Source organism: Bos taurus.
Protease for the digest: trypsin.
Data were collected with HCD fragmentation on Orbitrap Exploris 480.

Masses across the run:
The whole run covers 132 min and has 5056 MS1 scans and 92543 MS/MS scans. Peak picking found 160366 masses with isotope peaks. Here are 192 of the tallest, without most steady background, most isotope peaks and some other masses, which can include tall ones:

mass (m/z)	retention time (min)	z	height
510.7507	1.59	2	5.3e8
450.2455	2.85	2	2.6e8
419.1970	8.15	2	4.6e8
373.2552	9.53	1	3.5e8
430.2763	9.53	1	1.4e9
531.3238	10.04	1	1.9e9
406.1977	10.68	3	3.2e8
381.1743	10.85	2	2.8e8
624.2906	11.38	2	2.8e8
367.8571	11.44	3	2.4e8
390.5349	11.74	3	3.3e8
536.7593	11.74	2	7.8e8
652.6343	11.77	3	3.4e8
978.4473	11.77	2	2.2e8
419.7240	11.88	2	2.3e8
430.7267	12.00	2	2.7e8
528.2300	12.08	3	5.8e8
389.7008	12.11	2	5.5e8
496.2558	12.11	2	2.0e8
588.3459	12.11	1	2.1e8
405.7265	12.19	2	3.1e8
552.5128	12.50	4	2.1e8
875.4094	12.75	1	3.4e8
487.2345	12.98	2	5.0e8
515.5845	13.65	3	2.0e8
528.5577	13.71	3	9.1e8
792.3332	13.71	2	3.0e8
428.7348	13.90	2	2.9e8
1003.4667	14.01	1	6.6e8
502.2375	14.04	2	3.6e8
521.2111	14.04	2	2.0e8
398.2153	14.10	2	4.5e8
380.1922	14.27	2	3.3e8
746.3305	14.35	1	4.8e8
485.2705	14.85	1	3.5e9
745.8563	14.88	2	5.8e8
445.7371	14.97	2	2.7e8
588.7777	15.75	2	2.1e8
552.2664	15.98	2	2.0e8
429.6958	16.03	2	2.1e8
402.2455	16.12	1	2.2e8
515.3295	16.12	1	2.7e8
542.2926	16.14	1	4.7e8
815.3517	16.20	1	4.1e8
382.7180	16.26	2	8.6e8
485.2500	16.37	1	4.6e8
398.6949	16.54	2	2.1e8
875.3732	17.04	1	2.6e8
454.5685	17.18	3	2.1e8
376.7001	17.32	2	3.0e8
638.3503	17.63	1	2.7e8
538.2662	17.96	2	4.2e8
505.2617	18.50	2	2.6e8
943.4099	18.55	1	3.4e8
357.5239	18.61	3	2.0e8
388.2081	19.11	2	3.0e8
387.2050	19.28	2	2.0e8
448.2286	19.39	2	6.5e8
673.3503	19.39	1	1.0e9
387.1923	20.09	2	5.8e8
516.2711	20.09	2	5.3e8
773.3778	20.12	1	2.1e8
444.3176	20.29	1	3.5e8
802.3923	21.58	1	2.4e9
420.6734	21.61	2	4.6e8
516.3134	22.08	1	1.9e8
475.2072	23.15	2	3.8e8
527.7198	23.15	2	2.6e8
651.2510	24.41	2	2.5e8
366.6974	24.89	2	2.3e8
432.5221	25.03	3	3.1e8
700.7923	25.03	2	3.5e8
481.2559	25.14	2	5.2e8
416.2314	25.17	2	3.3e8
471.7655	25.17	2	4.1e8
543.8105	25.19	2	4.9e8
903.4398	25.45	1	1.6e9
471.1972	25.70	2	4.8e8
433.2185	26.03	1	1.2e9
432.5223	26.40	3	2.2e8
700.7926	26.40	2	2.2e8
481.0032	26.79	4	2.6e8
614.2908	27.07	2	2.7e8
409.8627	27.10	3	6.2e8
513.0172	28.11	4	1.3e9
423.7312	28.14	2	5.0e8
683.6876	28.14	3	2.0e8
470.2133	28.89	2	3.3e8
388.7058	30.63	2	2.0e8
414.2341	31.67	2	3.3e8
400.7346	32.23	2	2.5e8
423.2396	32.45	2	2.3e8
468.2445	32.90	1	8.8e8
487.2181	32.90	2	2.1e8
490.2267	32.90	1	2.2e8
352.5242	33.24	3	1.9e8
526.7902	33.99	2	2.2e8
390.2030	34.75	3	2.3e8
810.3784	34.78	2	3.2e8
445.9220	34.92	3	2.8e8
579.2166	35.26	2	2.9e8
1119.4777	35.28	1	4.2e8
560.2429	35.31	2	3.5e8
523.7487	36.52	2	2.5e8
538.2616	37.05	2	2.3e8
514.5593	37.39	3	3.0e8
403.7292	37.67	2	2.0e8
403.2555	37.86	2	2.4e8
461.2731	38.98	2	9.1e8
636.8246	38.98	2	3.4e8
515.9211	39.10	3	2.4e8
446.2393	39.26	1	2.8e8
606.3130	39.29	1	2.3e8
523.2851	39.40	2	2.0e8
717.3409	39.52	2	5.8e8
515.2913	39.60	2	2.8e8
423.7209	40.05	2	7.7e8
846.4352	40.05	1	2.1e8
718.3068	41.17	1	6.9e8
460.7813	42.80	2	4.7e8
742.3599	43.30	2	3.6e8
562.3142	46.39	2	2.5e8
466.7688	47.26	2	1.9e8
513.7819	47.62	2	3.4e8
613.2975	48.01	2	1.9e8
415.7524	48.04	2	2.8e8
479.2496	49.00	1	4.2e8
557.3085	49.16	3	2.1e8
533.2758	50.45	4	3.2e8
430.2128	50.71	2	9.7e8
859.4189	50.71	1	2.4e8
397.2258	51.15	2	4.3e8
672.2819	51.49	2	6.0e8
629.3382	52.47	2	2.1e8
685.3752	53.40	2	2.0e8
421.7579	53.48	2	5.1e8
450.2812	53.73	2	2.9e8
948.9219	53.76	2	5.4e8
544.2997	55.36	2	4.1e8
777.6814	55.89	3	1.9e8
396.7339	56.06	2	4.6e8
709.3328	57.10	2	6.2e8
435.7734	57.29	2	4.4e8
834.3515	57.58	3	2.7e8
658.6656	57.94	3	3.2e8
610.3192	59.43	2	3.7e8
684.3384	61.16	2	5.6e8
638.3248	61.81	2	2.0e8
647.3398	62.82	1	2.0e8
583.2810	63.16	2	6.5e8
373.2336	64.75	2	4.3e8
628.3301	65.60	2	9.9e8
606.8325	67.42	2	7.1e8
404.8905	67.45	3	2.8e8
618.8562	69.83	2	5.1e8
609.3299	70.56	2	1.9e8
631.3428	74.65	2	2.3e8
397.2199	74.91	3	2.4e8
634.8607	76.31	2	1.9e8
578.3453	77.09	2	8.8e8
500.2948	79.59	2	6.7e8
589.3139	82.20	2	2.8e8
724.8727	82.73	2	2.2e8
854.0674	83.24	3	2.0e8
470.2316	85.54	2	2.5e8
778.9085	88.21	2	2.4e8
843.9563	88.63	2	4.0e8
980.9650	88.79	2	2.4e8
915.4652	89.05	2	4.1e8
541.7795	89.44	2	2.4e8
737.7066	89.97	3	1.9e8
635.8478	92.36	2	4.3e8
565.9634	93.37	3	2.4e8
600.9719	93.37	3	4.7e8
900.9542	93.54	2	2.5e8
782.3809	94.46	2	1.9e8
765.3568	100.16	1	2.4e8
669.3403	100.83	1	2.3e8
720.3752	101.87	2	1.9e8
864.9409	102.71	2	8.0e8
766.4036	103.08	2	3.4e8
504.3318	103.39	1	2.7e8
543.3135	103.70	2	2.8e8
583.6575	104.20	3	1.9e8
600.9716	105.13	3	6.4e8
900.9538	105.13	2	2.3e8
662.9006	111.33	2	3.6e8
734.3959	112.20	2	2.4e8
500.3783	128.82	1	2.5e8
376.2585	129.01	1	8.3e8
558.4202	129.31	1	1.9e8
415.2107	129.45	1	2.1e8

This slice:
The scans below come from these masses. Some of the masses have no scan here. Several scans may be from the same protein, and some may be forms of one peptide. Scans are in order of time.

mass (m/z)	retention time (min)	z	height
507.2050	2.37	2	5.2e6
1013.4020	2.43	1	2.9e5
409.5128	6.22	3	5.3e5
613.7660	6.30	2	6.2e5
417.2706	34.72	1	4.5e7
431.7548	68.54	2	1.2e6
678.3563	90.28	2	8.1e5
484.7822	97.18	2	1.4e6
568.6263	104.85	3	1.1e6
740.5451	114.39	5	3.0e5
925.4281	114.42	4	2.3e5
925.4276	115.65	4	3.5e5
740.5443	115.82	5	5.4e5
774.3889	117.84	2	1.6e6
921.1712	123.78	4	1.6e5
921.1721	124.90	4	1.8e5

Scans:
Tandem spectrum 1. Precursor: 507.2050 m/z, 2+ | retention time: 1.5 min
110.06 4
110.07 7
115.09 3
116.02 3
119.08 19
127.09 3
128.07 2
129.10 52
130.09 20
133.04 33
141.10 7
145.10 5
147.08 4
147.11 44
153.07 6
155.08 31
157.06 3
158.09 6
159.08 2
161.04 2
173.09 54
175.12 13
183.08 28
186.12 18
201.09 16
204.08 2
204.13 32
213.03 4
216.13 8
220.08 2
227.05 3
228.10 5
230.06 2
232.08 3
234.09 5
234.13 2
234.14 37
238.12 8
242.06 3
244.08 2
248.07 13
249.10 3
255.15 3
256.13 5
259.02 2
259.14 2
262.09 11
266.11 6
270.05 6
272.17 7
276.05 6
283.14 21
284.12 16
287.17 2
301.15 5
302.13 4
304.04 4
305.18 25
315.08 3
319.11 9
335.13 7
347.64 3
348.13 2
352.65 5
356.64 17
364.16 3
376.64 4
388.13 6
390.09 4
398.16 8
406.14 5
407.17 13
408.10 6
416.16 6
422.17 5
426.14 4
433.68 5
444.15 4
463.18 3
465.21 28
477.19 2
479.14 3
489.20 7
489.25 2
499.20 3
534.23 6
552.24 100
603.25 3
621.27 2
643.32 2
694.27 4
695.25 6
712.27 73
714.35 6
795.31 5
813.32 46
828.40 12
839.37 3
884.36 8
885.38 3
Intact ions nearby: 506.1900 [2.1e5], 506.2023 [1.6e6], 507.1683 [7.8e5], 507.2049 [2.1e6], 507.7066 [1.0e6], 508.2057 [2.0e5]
Annotation: y5 552.24, y6 712.27, a2 173.09, y1-H2O 129.10, y7 813.32, y1 147.11, y2 234.14, imm(C(cam)) 133.04, b2-H2O 183.08, y4 465.21, y3 305.18, y1-NH3 130.09, y6(2+) 356.64, b3-H2O 284.12, b2 201.09, internal-C[Carbamidomethyl]S 248.07, y7(2+) 407.17, internal-TC[Carbamidomethyl] 262.09, internal-SC[Carbamidomethyl]A 319.11, y8 884.36, y2-H2O 216.13, y7-H2O(2+) 398.16, y5-H2O 534.23, y6-NH3 695.25, internal-C[Carbamidomethyl]SC[Carbamidomethyl] 408.10, internal-SC[Carbamidomethyl]AS 406.14, y8-H2O(2+) 433.68, y7-H2O 795.31, internal-TC[Carbamidomethyl]-CO 234.09, internal-C[Carbamidomethyl]SC[Carbamidomethyl]-H2O 390.09, y6-H2O 694.27, b3 302.13, b4-H2O 444.15, y6-H2O(2+) 347.64, internal-C[Carbamidomethyl]SC[Carbamidomethyl]A 479.14, internal-C[Carbamidomethyl]A 232.08, internal-C[Carbamidomethyl]S-H2O 230.06, y3-H2O 287.17, internal-TC[Carbamidomethyl]-H2O 244.08, internal-C[Carbamidomethyl]A-CO 204.08, internal-C[Carbamidomethyl]S-CO 220.08, internal-AS 159.08, y6-NH3(2+) 348.13
Sequence: EATC[Carbamidomethyl]SC[Carbamidomethyl]ASK (prob. 99%)

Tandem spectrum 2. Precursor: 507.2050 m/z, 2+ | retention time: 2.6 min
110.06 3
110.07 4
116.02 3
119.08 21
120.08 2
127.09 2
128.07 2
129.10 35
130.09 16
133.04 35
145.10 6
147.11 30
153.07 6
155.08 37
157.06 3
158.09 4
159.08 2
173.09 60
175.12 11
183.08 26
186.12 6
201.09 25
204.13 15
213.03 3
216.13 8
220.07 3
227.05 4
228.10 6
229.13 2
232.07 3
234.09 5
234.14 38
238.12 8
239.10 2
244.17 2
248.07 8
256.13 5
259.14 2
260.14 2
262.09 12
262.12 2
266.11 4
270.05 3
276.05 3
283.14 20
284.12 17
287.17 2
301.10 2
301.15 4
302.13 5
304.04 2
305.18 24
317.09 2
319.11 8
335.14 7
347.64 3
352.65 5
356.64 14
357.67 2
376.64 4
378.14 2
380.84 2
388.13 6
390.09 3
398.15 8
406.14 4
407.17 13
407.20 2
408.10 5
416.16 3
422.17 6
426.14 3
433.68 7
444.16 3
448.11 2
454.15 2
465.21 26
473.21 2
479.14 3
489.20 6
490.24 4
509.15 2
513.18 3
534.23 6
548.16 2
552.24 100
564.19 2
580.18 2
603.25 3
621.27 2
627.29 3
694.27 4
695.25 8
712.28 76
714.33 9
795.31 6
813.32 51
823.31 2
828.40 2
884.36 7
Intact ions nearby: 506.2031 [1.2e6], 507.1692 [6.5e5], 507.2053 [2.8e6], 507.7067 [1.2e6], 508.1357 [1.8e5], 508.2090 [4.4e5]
Same precursor as scan 1. The peaks in common include scan 1's y3, y4, y5, y6, y6(2+), y7, y7(2+) and y8.
Annotation: y5 552.24, y6 712.28, a2 173.09, y7 813.32, y2 234.14, imm(C(cam)) 133.04, y1-H2O 129.10, y1 147.11, y4 465.21, b2-H2O 183.08, b2 201.09, y3 305.18, b3-H2O 284.12, y1-NH3 130.09, y6(2+) 356.64, y7(2+) 407.17, internal-TC[Carbamidomethyl] 262.09, internal-SC[Carbamidomethyl]A 319.11, internal-C[Carbamidomethyl]S 248.07, y2-H2O 216.13, y6-NH3 695.25, y8-H2O(2+) 433.68, y8 884.36, y7-H2O 795.31, y5-H2O 534.23, internal-C[Carbamidomethyl]SC[Carbamidomethyl] 408.10, internal-TC[Carbamidomethyl]-CO 234.09, b3 302.13, y6-H2O 694.27, internal-SC[Carbamidomethyl]AS 406.14, internal-C[Carbamidomethyl]S-CO 220.07, b4-H2O 444.16, internal-C[Carbamidomethyl]SC[Carbamidomethyl]A 479.14, internal-C[Carbamidomethyl]SC[Carbamidomethyl]-H2O 390.09, internal-C[Carbamidomethyl]A 232.07, y6-H2O(2+) 347.64, internal-TC[Carbamidomethyl]SC[Carbamidomethyl] 509.15, y3-H2O 287.17, internal-AS 159.08, internal-SC[Carbamidomethyl]A-H2O 301.10
Sequence: EATC[Carbamidomethyl]SC[Carbamidomethyl]ASK (prob. 99%)

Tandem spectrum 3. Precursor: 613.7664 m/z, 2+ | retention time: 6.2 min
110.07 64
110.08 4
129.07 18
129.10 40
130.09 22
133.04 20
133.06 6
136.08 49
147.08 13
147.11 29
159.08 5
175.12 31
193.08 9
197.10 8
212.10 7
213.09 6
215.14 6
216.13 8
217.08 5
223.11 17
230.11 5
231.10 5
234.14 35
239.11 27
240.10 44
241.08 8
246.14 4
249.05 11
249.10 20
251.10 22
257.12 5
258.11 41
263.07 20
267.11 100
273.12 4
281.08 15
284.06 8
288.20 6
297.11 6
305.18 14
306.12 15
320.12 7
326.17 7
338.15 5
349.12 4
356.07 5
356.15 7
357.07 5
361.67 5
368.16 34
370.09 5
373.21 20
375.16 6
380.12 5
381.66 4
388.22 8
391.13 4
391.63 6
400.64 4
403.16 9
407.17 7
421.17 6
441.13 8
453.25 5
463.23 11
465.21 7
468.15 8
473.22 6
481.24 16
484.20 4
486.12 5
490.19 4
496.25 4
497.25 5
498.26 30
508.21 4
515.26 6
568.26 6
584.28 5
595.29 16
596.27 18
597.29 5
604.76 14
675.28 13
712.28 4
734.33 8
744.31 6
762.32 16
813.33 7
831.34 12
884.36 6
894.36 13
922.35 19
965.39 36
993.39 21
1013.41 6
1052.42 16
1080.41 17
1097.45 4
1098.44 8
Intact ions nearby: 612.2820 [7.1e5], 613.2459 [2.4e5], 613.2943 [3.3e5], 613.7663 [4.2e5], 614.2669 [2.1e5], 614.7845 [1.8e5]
Against scan 1, this peptide measures about 213.12 Da heavier. Recurring here: scan 1's y1, y2, y3, y4, y6, y7, y7(2+) and y8. Shifted by that mass: that scan's b3 to 515.26 (b5 here).
Annotation: y1-H2O 129.10, a9 965.39, y2 234.14, y1 147.11, y1-NH3 130.09, b9 993.39, imm(C(cam)) 133.04, b8 922.35, b10 1080.41, a10 1052.42, b7 762.32, p-H2O(2+) 604.76, y3 305.18, a8 894.36, b6 675.28, y2-H2O 216.13, b2-NH3 197.10, a7 734.33, y7(2+) 407.17, y4 465.21, y7 813.33, y8 884.36, b5 515.26, y9 1013.41, b7-H2O 744.31, b6(2+) 338.15, b7(2+) 381.66, y6 712.28
Sequence: GREATC[Carbamidomethyl]SC[Carbamidomethyl]ASK (prob. 99%)

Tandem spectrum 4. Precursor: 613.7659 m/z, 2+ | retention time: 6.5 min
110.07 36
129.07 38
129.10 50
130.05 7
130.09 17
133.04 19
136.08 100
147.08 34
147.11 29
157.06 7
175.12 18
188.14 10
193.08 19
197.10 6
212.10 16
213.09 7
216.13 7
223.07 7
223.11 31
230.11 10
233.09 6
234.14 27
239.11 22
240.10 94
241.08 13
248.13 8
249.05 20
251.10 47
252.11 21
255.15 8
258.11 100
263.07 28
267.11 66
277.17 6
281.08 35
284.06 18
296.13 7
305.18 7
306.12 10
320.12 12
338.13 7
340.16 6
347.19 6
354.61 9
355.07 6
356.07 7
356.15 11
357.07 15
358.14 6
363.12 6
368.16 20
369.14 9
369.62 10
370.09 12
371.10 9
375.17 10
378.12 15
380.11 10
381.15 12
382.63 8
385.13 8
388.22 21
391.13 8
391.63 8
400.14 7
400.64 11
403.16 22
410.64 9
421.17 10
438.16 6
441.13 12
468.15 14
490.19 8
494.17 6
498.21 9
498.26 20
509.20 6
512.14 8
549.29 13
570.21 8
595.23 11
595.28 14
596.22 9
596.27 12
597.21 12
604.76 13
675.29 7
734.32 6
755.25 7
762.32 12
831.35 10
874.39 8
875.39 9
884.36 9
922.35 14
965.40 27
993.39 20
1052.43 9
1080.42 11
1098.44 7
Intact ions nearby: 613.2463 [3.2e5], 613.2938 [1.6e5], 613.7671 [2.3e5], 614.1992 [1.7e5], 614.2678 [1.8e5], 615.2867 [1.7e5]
Same precursor as scan 3 and at about the same time. Shared peaks include that scan's b7, b8, b9, b10, y1, y2, y3 and y8.
Annotation: y1-H2O 129.10, y1 147.11, y2 234.14, a9 965.40, b9 993.39, imm(C(cam)) 133.04, y1-NH3 130.09, b8 922.35, p-H2O(2+) 604.76, b7 762.32, b10 1080.42, a10 1052.43, y8 884.36, y2-H2O 216.13, y3 305.18, b6 675.29, b2-NH3 197.10, a7 734.32
Sequence: GREATC[Carbamidomethyl]SC[Carbamidomethyl]ASK (prob. 90%)

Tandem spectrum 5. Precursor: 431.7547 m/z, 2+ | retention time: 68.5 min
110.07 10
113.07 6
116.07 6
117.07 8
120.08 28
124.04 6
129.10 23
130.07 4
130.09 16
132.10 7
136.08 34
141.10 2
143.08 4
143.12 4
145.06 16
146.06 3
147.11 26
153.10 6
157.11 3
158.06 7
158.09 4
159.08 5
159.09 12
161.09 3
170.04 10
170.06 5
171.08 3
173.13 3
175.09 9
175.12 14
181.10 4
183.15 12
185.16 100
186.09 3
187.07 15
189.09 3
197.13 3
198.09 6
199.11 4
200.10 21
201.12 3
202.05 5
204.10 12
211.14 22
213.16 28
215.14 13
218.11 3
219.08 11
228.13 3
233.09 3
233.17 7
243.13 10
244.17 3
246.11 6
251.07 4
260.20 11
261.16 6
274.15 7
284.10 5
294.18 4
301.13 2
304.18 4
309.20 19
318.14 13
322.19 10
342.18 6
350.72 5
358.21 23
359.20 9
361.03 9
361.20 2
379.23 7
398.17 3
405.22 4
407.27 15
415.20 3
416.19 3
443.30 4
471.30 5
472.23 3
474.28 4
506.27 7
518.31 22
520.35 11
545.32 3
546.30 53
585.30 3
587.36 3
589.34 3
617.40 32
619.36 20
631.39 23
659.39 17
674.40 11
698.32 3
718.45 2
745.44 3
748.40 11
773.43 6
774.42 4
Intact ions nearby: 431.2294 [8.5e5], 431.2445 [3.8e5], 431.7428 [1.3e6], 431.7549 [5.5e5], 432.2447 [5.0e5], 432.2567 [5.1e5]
Annotation: y5 617.40, imm(F) 120.08, y1 147.11, internal-PLF 358.21, y1-H2O 129.10, y5(2+) 309.20, y1-NH3 130.09, b2 145.06, y3 407.27, y4 520.35, y2 260.20, a2 117.07, y7-H2O(2+) 379.23, b3 246.11, internal-PLFL 471.30, y6-H2O(2+) 350.72, a3 218.11, b6-H2O 585.30, y6 718.45
Sequence: SGTPLFLK (prob. 99%)

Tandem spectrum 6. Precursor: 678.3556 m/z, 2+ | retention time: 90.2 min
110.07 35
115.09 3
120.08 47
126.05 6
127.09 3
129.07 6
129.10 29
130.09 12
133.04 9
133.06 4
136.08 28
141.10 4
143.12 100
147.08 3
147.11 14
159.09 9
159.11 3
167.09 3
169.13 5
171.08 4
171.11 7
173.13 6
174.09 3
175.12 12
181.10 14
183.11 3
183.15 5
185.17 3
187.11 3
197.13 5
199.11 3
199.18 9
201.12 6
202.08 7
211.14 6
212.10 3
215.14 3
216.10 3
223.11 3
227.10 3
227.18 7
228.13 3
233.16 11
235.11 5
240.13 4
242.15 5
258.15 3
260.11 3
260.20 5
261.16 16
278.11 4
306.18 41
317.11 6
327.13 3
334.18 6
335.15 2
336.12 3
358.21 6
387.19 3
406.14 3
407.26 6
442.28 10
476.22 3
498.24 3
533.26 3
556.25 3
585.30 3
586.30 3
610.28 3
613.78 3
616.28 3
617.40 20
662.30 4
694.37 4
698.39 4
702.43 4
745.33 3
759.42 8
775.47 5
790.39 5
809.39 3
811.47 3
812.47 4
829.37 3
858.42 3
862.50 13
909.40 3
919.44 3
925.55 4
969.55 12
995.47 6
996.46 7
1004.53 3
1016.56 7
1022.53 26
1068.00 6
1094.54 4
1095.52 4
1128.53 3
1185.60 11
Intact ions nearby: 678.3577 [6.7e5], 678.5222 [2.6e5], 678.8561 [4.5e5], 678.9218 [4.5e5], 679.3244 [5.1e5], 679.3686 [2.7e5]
Compared with scan 5, this peptide measures about 493.20 Da heavier. Shared peaks include that scan's y1, y2, y3 and y5.
Annotation: a1 143.12, imm(F) 120.08, a2 306.18, y1-H2O 129.10, imm(Y) 136.08, y9 1022.53, y5 617.40, internal-LF 261.16, y1 147.11, internal-TP-H2O 181.10, y8 862.50, y1-NH3 130.09, internal-LF-CO 233.16, y10 1185.60, imm(C(cam)) 133.04, b1 171.11, b2 334.18, internal-PL 211.14, y3 407.26, internal-PLF 358.21, y2 260.20, y7 775.47, internal-PL-CO 183.15, internal-C[Carbamidomethyl]SGT 406.14, internal-TP 199.11, y9-H2O 1004.53
Sequence: [Carbamidomethyl]-LYC[Carbamidomethyl]SGTPLFLK (prob. 85%)

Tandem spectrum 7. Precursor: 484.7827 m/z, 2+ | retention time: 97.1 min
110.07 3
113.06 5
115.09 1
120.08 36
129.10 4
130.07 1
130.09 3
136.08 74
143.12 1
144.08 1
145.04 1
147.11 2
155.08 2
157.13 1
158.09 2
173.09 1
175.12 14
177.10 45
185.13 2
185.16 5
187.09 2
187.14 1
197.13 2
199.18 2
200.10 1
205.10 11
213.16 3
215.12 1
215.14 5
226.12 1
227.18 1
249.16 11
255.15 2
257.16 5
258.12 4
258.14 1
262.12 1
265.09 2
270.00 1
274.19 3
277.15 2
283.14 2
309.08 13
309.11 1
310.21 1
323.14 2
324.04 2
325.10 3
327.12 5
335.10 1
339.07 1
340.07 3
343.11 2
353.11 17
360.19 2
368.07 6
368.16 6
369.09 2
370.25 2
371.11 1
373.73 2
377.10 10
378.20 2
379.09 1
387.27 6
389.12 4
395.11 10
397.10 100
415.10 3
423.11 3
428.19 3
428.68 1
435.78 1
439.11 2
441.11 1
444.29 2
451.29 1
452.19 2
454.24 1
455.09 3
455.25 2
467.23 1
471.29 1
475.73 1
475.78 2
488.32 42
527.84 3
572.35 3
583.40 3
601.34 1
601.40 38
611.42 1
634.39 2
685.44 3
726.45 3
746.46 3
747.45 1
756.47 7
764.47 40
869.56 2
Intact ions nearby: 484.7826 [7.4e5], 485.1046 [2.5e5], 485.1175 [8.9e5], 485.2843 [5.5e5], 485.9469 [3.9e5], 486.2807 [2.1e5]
Annotation: imm(Y) 136.08, a2 177.10, y4 488.32, y6 764.47, y5 601.40, imm(F) 120.08, y1 175.12, internal-YL-CO 249.16, b2 205.10, y3 387.27, b3 368.16, internal-LV-CO 185.16, y2-NH3 257.16, internal-LT 215.14, internal-LV 213.16, y2 274.19, y6-H2O 746.46, internal-YL 277.15, y3-NH3 370.25, b2-H2O 187.09, internal-YLT 378.20, internal-LT-H2O 197.13, internal-YLT-H2O 360.19, p-H2O(2+) 475.78, y1-NH3 158.09, y6-H2O(2+) 373.73, y4-NH3 471.29, y6-NH3 747.45, internal-LT-CO 187.14
Sequence: GFYLTLVR (prob. 99%)

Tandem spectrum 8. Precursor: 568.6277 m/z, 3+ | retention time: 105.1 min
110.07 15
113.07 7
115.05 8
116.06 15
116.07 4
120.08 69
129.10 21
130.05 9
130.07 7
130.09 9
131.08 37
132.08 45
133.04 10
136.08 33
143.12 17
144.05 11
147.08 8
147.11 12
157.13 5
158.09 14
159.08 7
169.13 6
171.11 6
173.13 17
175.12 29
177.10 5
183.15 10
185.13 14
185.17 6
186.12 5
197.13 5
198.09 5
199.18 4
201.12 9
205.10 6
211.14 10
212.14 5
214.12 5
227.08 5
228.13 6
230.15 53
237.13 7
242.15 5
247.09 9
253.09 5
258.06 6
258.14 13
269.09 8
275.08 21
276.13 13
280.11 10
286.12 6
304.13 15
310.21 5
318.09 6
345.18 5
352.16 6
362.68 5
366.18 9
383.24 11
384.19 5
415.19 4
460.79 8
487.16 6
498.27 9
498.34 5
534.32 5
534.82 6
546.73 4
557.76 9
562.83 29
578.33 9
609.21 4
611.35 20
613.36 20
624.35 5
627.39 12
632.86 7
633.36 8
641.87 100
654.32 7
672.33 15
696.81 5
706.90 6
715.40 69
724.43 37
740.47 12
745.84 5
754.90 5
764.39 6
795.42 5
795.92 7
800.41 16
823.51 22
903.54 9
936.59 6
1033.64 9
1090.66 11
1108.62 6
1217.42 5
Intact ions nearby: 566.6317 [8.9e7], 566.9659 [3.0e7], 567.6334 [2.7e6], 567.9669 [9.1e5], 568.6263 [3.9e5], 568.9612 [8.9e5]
Annotation: y11(2+) 641.87, y12(2+) 715.40, imm(F) 120.08, imm(Y) 136.08, y1 175.12, y9(2+) 562.83, b2 275.08, y10(2+) 613.36, y1-NH3 158.09, y5-NH3 627.39, y6-NH3 740.47, imm(C(cam)) 133.04, y7-NH3 903.54, a2 247.09, y7(2+) 460.79, y11-H2O(2+)+i 633.36, y11-H2O(2+) 632.86, y13(2+)+i 795.92, y8(2+)+i 534.82, b2-NH3 258.06, y8(2+) 534.32, y13(2+) 795.42
Sequence: NC[Carbamidomethyl]FGTGFYLTLVRR (prob. 99%)

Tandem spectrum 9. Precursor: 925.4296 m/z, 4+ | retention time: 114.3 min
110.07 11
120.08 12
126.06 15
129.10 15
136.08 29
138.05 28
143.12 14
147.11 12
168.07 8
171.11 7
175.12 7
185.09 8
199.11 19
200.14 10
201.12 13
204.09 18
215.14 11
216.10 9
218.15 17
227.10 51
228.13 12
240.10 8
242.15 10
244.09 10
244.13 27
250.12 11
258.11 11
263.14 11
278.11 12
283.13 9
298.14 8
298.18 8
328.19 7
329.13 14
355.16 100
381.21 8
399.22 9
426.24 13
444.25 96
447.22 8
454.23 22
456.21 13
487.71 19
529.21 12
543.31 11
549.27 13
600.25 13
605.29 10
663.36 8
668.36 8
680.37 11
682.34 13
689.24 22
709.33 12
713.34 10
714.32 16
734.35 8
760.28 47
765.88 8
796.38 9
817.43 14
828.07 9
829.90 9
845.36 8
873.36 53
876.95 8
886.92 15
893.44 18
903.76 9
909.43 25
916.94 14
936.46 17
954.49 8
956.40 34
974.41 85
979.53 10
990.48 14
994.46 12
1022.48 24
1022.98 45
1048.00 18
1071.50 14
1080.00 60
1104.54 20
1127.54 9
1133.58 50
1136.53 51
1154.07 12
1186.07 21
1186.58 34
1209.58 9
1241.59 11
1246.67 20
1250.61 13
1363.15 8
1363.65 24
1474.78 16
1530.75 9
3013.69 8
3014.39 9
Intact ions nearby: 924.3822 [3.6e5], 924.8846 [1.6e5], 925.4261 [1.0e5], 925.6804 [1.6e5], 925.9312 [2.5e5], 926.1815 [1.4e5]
Annotation: internal-PEQ 355.16, y4 444.25, b9 974.41, y19(2+) 1080.00, b8 873.36, y20(2+) 1136.53, b7 760.28, y18(2+)+i 1022.98, y21(2+)+i 1186.58, b9-H2O 956.40, p-CH4SO(4+) 909.43, y24(2+)+i 1363.65, y18(2+) 1022.48, internal-PEQV 454.23, b6 689.24, y21(2+) 1186.07, y20-CH4SO(2+) 1104.54, y19-CH4SO(2+) 1048.00, y16(2+) 936.46, y2 218.15, y1-H2O 129.10, y15(2+) 886.92, b3 329.13, y7 817.43, y18-CH4SO(2+) 990.48, y4-H2O 426.24, internal-PAC[Carbamidomethyl]AEA 600.25, internal-TPEQ 456.21, internal-PEQVLD 682.34, y2-NH3 201.12, internal-PAC[Carbamidomethyl]AE 529.21, y21-CH4SO(2+) 1154.07, y1 147.11, y22-NH3(2+) 1241.59, y5 543.31, y6 680.37, imm(H) 110.07, y2-H2O 200.14, y14(2+) 829.90, y20-H2O(2+) 1127.54, y8 954.49, internal-PEA 298.14, y24(2+) 1363.15, a8 845.36, internal-VLD 328.19
Sequence: C[Carbamidomethyl]PAC[Carbamidomethyl]AEAITPEQVLDGDVNELTDM[Oxidation]VHHHVPEAK (prob. 99%)

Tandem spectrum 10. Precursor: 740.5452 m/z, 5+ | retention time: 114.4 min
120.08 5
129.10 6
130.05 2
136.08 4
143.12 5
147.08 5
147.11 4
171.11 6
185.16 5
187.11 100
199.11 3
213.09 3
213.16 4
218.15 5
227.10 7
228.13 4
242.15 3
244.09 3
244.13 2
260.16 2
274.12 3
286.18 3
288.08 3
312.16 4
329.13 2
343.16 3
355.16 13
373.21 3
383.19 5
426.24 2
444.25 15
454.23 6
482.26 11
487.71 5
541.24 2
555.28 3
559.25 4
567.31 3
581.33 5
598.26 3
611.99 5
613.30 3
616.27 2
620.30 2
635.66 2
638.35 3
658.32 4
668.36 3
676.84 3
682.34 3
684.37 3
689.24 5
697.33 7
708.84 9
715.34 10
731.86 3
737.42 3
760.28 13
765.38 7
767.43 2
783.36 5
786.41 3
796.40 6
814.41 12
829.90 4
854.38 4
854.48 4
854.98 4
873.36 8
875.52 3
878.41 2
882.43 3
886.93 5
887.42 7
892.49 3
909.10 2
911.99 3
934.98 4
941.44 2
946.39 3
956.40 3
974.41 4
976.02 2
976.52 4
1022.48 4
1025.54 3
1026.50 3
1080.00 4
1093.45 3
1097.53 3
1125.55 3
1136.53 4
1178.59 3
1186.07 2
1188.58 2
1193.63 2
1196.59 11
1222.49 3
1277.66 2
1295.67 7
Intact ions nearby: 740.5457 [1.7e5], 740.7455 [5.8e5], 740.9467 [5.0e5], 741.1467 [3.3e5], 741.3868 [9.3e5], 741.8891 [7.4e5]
Same neutral mass as scan 9, in a different charge state and at about the same time. Shared peaks include scan 9's y2, y4, y14(2+), y15(2+), y18(2+), y19(2+), y20(2+) and y21(2+).
Annotation: y4 444.25, b7 760.28, internal-PEQ 355.16, y12(2+) 708.84, b8 873.36, y13(2+) 765.38, y15(2+)+i 887.42, internal-PEQV 454.23, y1-H2O 129.10, y15(2+) 886.93, y2 218.15, b6 689.24, b9 974.41, y20(2+) 1136.53, y11(2+) 658.32, y14(2+) 829.90, y1 147.11, y19(2+) 1080.00, y18(2+) 1022.48, internal-PEQVL 567.31, internal-AIT 286.18, internal-DGD 288.08, internal-PEQVLD 682.34, b9-H2O 956.40, internal-VNE 343.16, y12-CH4SO(2+) 676.84, b3 329.13, y24(3+) 909.10, y4-H2O 426.24, y15-NH3(2+) 878.41, y21(2+) 1186.07
Sequence: C[Carbamidomethyl]PAC[Carbamidomethyl]AEAITPEQVLDGDVNELTDM[Oxidation]VHHHVPEAK (prob. 98%)

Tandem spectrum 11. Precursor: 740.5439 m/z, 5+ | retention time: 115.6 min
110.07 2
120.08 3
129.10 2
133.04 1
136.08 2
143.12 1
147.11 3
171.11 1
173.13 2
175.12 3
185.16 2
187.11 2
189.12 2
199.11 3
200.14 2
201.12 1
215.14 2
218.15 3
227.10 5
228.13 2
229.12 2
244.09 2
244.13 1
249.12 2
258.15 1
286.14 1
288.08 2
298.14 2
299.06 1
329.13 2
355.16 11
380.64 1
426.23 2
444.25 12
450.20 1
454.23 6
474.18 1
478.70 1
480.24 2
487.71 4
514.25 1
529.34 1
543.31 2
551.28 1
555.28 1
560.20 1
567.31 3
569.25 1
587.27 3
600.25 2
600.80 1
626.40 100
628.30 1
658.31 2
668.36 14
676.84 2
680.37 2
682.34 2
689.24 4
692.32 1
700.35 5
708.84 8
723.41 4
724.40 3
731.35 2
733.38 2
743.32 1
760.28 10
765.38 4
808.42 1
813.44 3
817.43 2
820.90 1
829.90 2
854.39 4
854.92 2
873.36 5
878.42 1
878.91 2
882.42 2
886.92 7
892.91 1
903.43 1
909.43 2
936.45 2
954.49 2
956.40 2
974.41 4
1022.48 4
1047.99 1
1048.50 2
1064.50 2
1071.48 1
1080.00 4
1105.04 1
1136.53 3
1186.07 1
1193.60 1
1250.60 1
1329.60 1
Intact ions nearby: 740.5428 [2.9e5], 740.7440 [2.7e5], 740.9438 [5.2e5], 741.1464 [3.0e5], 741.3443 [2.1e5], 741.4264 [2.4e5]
The same neutral mass as scan 9, at another charge. Shared peaks include that scan's y8, y14(2+), y15(2+), y16(2+), y18(2+), y19(2+), y20(2+) and y21(2+).
Annotation: y4 444.25, internal-PEQ 355.16, b7 760.28, y12(2+) 708.84, y15(2+) 886.92, internal-PEQV 454.23, b8 873.36, b9 974.41, y13(2+) 765.38, y19(2+) 1080.00, b6 689.24, y18(2+) 1022.48, y2 218.15, y20(2+) 1136.53, internal-PEQVL 567.31, y1 147.11, internal-PEQVLD 682.34, y1-H2O 129.10, b3 329.13, b9-H2O 956.40, y13-CH4SO(2+) 733.38, y8 954.49, y2-H2O 200.14, y4-H2O 426.23, y14(2+) 829.90, y16(2+) 936.45, imm(H) 110.07, y6 680.37, y7 817.43, y15-CH4SO(2+) 854.92, y12-CH4SO(2+) 676.84, y11(2+) 658.31, y19-CH4SO(2+)+i 1048.50, y5 543.31, internal-DGD 288.08, internal-PEA 298.14, internal-PAC[Carbamidomethyl]AEA 600.25, y14-H2O(2+) 820.90, y21(2+) 1186.07, b5 560.20, y2-NH3 201.12, y19-NH3(2+) 1071.48, y15-NH3(2+) 878.42, y19-CH4SO(2+) 1047.99, y10(2+) 600.80, internal-LDG 286.14, a1 133.04
Sequence: C[Carbamidomethyl]PAC[Carbamidomethyl]AEAITPEQVLDGDVNELTDM[Oxidation]VHHHVPEAK (prob. 99%)

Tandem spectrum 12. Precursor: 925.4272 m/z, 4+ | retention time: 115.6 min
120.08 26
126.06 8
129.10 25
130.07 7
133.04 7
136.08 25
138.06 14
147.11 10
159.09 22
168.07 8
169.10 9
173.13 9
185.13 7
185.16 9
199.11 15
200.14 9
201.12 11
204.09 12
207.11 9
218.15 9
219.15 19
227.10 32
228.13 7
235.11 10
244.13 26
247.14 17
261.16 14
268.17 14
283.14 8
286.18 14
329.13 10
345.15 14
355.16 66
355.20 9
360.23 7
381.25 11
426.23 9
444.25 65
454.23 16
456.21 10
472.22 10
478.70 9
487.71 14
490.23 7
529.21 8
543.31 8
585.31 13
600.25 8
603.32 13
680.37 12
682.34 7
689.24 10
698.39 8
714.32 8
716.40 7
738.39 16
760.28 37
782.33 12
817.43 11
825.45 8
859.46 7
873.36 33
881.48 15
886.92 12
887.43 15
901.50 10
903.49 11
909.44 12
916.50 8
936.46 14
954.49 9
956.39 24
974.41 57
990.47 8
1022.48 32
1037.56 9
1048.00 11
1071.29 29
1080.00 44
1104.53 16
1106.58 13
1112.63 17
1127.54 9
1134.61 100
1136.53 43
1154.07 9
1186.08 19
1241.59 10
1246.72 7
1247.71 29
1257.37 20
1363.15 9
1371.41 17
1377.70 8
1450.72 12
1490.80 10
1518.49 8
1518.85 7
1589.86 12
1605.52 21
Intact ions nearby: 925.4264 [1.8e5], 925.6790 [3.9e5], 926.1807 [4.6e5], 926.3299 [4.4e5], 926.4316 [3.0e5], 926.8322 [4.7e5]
Same neutral mass as scan 11, in a different charge state and at about the same time. Recurring here: that scan's y7, y8, y15(2+), y16(2+), y18(2+), y19(2+), y20(2+) and y21(2+).
Annotation: internal-PEQ 355.16, y4 444.25, b9 974.41, y19(2+) 1080.00, y20(2+) 1136.53, b7 760.28, b8 873.36, y18(2+) 1022.48, y1-H2O 129.10, b9-H2O 956.39, y21(2+) 1186.08, y20-CH4SO(2+) 1104.53, internal-PEQV 454.23, y15(2+)+i 887.43, internal-AIT-H2O 268.17, y16(2+) 936.46, internal-AIT 286.18, y6 680.37, y15(2+) 886.92, y7 817.43, y19-CH4SO(2+) 1048.00, y2-NH3 201.12, internal-TPEQ 456.21, b6 689.24, y1 147.11, y22-NH3(2+) 1241.59, b3 329.13, y8 954.49, y4-H2O 426.23, y2-H2O 200.14, y2 218.15, y20-H2O(2+) 1127.54, y21-CH4SO(2+) 1154.07, y24(2+) 1363.15, y5 543.31, internal-PAC[Carbamidomethyl]AEA 600.25, internal-PAC[Carbamidomethyl]AE 529.21, internal-PEQVLD 682.34, a1 133.04
Sequence: C[Carbamidomethyl]PAC[Carbamidomethyl]AEAITPEQVLDGDVNELTDM[Oxidation]VHHHVPEAK (prob. 99%)

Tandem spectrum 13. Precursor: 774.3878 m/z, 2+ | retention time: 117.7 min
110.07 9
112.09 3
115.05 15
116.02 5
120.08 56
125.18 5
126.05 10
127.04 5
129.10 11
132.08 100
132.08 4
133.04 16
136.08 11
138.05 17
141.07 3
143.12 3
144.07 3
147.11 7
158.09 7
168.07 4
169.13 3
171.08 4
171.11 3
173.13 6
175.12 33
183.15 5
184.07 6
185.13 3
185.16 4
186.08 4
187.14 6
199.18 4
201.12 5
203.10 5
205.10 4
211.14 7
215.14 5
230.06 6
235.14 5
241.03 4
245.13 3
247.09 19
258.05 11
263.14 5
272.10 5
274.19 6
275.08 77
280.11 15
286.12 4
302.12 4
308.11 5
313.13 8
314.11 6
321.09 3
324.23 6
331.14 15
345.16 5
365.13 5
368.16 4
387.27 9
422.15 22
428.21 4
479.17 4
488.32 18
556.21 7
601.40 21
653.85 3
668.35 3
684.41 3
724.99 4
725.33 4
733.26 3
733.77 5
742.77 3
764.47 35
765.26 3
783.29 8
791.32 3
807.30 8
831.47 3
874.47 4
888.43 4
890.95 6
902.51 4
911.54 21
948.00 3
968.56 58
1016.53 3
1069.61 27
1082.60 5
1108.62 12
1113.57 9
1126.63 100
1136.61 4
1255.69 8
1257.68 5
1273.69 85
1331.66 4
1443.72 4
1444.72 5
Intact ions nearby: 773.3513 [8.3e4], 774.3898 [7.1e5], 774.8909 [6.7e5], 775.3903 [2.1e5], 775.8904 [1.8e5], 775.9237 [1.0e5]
Against scan 7, this peptide measures about 579.21 Da heavier. Recurring here: scan 7's y1, y2, y3, y4, y5 and y6.
Annotation: y10 1126.63, y11 1273.69, b2 275.08, y8 968.56, imm(F) 120.08, y6 764.47, y1 175.12, y9 1069.61, b3 422.15, y7 911.54, y5 601.40, a2 247.09, y4 488.32, imm(C(cam)) 133.04, internal-C[Carbamidomethyl]F-CO 280.11, y10-H2O 1108.62, b2-NH3 258.05, imm(Y) 136.08, y3 387.27, y11-H2O 1255.69, y1-NH3 158.09, y2 274.19, internal-LT-CO 187.14, internal-C[Carbamidomethyl]F 308.11, internal-LT 215.14, internal-C[Carbamidomethyl]FG 365.13, b4 479.17, internal-FG 205.10, internal-GFY 368.16, imm(R-NH3) 112.09
Sequence: NC[Carbamidomethyl]FGTGFYLTLVR (prob. 99%)

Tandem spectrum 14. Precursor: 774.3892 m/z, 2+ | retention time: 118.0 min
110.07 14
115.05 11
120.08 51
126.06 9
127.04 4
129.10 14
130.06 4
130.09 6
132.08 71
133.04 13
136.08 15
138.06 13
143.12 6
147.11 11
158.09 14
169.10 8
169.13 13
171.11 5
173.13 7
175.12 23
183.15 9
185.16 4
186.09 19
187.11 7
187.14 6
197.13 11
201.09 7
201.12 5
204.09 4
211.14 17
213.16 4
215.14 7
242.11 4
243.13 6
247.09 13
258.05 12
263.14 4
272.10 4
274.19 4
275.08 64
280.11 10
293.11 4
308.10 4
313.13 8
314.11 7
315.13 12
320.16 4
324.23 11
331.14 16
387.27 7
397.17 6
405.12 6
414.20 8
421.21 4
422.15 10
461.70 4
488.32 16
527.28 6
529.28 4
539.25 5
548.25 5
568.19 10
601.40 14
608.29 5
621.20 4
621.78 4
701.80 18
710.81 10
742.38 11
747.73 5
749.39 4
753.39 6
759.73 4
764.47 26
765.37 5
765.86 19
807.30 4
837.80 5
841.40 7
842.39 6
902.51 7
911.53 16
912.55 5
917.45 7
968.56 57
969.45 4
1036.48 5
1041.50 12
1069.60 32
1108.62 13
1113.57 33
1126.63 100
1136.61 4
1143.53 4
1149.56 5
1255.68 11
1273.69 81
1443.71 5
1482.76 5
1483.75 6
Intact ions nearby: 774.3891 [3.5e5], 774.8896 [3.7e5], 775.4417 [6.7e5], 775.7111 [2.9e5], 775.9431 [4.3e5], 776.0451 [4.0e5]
Same precursor as scan 13 and at about the same time. The peaks in common include that scan's y4, y5, y6, y7, y8, y9, y10 and y11.
Annotation: y10 1126.63, y11 1273.69, b2 275.08, y8 968.56, imm(F) 120.08, y9 1069.60, y6 764.47, y1 175.12, y7 911.53, y4 488.32, imm(Y) 136.08, y1-NH3 158.09, y5 601.40, y10-H2O 1108.62, imm(C(cam)) 133.04, a2 247.09, b2-NH3 258.05, internal-LT-H2O 197.13, y11-H2O 1255.68, internal-C[Carbamidomethyl]F-CO 280.11, b3 422.15, y3 387.27, internal-LT 215.14, b3-NH3 405.12, internal-LT-CO 187.14, p-H2O(2+) 765.37, internal-LV 213.16, y2 274.19, internal-LV-CO 185.16, internal-C[Carbamidomethyl]F 308.10
Sequence: NC[Carbamidomethyl]FGTGFYLTLVR (prob. 99%)

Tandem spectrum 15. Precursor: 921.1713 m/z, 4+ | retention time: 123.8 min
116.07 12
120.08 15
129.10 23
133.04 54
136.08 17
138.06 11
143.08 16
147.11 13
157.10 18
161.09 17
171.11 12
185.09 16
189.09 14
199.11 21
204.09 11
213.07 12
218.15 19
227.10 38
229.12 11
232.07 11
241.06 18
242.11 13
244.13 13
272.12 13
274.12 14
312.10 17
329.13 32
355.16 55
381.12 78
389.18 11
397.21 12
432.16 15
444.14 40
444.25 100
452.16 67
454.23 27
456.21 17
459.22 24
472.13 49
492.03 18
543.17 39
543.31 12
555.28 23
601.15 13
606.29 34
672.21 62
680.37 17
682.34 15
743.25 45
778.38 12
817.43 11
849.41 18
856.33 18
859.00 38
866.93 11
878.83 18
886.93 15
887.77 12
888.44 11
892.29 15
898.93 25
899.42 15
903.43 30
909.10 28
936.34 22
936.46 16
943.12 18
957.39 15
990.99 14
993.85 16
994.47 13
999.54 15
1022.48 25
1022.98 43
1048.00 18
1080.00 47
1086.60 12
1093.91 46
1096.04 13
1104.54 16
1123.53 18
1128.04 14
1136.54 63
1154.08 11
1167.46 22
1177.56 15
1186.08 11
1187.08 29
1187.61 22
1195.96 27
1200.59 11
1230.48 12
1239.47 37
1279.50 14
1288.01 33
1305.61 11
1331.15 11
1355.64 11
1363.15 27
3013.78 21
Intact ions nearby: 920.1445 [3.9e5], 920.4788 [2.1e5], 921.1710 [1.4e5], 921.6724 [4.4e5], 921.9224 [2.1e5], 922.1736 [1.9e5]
Relative to scan 12, the neutral mass is about 17.02 Da lighter. Shared peaks include that scan's y7, y15(2+), y16(2+), y18(2+), y19(2+), y20(2+), y21(2+) and y24(2+). Moved by the same mass: scan 12's b3 to 312.10, b6 to 672.21, b7 to 743.25, b8 to 856.33, b9 to 957.39.
Annotation: y4 444.25, y20(2+) 1136.54, b6 672.21, internal-PEQ 355.16, imm(C(cam)) 133.04, b4 472.13, y19(2+) 1080.00, b7 743.25, y18(2+)+i 1022.98, a4 444.14, b5 543.17, internal-PAC[Carbamidomethyl] 329.13, y24(3+) 909.10, internal-PEQV 454.23, y24(2+) 1363.15, y18(2+) 1022.48, y1-H2O 129.10, y2 218.15, y19-CH4SO(2+) 1048.00, b2 241.06, b8 856.33, internal-TPEQ 456.21, y6 680.37, b3 312.10, y20-CH4SO(2+) 1104.54, y16(2+) 936.46, y15(2+) 886.93, y21-NH3(2+) 1177.56, internal-AC[Carbamidomethyl]AE 432.16, internal-PEQVLD 682.34, b9 957.39, internal-AEA 272.12, y1 147.11, a2 213.07, internal-VPEA 397.21, y5 543.31, y21(2+) 1186.08, y7 817.43, y10 1200.59, y23-H2O(2+) 1305.61, y24-CH4SO(2+) 1331.15
Sequence: C[Pyro-carbamidomethyl]PAC[Carbamidomethyl]AEAITPEQVLDGDVNELTDM[Oxidation]VHHHVPEAK (prob. 75%)

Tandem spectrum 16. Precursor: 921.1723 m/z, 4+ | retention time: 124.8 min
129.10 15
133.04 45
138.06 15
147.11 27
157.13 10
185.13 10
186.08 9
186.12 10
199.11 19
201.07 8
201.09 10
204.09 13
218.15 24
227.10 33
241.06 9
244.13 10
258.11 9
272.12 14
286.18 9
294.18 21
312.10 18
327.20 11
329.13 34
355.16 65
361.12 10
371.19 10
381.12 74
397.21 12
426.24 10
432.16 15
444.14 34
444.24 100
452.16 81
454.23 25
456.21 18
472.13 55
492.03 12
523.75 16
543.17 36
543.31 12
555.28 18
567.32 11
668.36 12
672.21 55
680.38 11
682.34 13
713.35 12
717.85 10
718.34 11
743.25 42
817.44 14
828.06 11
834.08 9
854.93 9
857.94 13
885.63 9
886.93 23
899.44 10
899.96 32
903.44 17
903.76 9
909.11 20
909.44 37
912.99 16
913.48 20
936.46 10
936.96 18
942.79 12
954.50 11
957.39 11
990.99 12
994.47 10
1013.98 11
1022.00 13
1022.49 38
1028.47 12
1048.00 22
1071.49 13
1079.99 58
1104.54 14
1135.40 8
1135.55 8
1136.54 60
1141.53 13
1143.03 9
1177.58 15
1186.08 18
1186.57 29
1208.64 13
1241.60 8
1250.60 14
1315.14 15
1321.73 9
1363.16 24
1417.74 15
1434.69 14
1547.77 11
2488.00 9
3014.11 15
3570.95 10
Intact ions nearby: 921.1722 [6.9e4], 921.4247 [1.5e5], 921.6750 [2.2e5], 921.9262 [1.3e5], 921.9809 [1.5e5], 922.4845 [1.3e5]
Relative to scan 12, this peptide measures about 17.02 Da lighter. Shared peaks include that scan's y8, y15(2+), y16(2+), y18(2+), y19(2+), y20(2+), y21(2+) and y24(2+). Shifted by that mass: scan 12's b3 to 312.10, b6 to 672.21, b7 to 743.25, b9 to 957.39.
Annotation: y4 444.24, internal-PEQ 355.16, y20(2+) 1136.54, y19(2+) 1079.99, b4 472.13, b6 672.21, imm(C(cam)) 133.04, b7 743.25, y18(2+) 1022.49, y24(3+)+i 909.44, b5 543.17, a4 444.14, internal-PAC[Carbamidomethyl] 329.13, y21(2+)+i 1186.57, y1 147.11, internal-PEQV 454.23, y24(2+) 1363.16, y2 218.15, y15(2+) 886.93, y19-CH4SO(2+) 1048.00, y24(3+) 909.11, y21(2+) 1186.08, internal-TPEQ 456.21, y16(2+)+i 936.96, b3 312.10, y1-H2O 129.10, internal-AC[Carbamidomethyl]AE 432.16, y21-NH3(2+) 1177.58, internal-AEA 272.12, y20-CH4SO(2+) 1104.54, y7 817.44, y19-NH3(2+) 1071.49, internal-PEQVLD 682.34, internal-VPEA 397.21, y25(3+) 942.79, y5 543.31, y18-NH3(2+) 1013.98, y8 954.50, y6 680.38, internal-PEQVL 567.32, b9 957.39, y16(2+) 936.46, internal-C[Carbamidomethyl]AE 361.12, y4-H2O 426.24, b2 241.06, y15-CH4SO(2+) 854.93, internal-AIT 286.18, y22-NH3(2+) 1241.60
Sequence: C[Pyro-carbamidomethyl]PAC[Carbamidomethyl]AEAITPEQVLDGDVNELTDM[Oxidation]VHHHVPEAK (prob. 70%)

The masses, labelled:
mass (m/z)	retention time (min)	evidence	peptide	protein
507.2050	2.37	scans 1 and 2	EATC[Carbamidomethyl]SC[Carbamidomethyl]ASK	ABCA4
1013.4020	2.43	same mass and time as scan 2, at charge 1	EATC[Carbamidomethyl]SC[Carbamidomethyl]ASK	ABCA4
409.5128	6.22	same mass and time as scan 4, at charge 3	GREATC[Carbamidomethyl]SC[Carbamidomethyl]ASK	ABCA4
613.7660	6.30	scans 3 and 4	GREATC[Carbamidomethyl]SC[Carbamidomethyl]ASK	ABCA4
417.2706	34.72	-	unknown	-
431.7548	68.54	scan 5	SGTPLFLK	ABCA4
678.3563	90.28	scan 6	[Carbamidomethyl]-LYC[Carbamidomethyl]SGTPLFLK	ABCA4
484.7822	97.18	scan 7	GFYLTLVR	ABCA4
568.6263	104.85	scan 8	NC[Carbamidomethyl]FGTGFYLTLVRR	ABCA4
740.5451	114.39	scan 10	C[Carbamidomethyl]PAC[Carbamidomethyl]AEAITPEQVLDGDVNELTDM[Oxidation]VHHHVPEAK	ABCA4
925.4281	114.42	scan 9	C[Carbamidomethyl]PAC[Carbamidomethyl]AEAITPEQVLDGDVNELTDM[Oxidation]VHHHVPEAK	ABCA4
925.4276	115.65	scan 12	C[Carbamidomethyl]PAC[Carbamidomethyl]AEAITPEQVLDGDVNELTDM[Oxidation]VHHHVPEAK	ABCA4
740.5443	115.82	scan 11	C[Carbamidomethyl]PAC[Carbamidomethyl]AEAITPEQVLDGDVNELTDM[Oxidation]VHHHVPEAK	ABCA4
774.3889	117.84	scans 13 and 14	NC[Carbamidomethyl]FGTGFYLTLVR	ABCA4
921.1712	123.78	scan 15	C[Pyro-carbamidomethyl]PAC[Carbamidomethyl]AEAITPEQVLDGDVNELTDM[Oxidation]VHHHVPEAK (uncertain)	ABCA4, if the peptide is right
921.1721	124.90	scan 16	C[Pyro-carbamidomethyl]PAC[Carbamidomethyl]AEAITPEQVLDGDVNELTDM[Oxidation]VHHHVPEAK (uncertain)	ABCA4, if the peptide is right

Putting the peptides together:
- Scans 1, 2, 3, 4, 5, 6, 7, 8, 9, 10, 11, 12, 13 and 14: 8 peptides of Retinal-specific phospholipid-transporting ATPase ABCA4 (ABCA4, F1MWM0). These scans cover residues 1138-1162, 1172-1182 and 1188-1220 of its 2281 residues. Scans 15 and 16 may belong here too.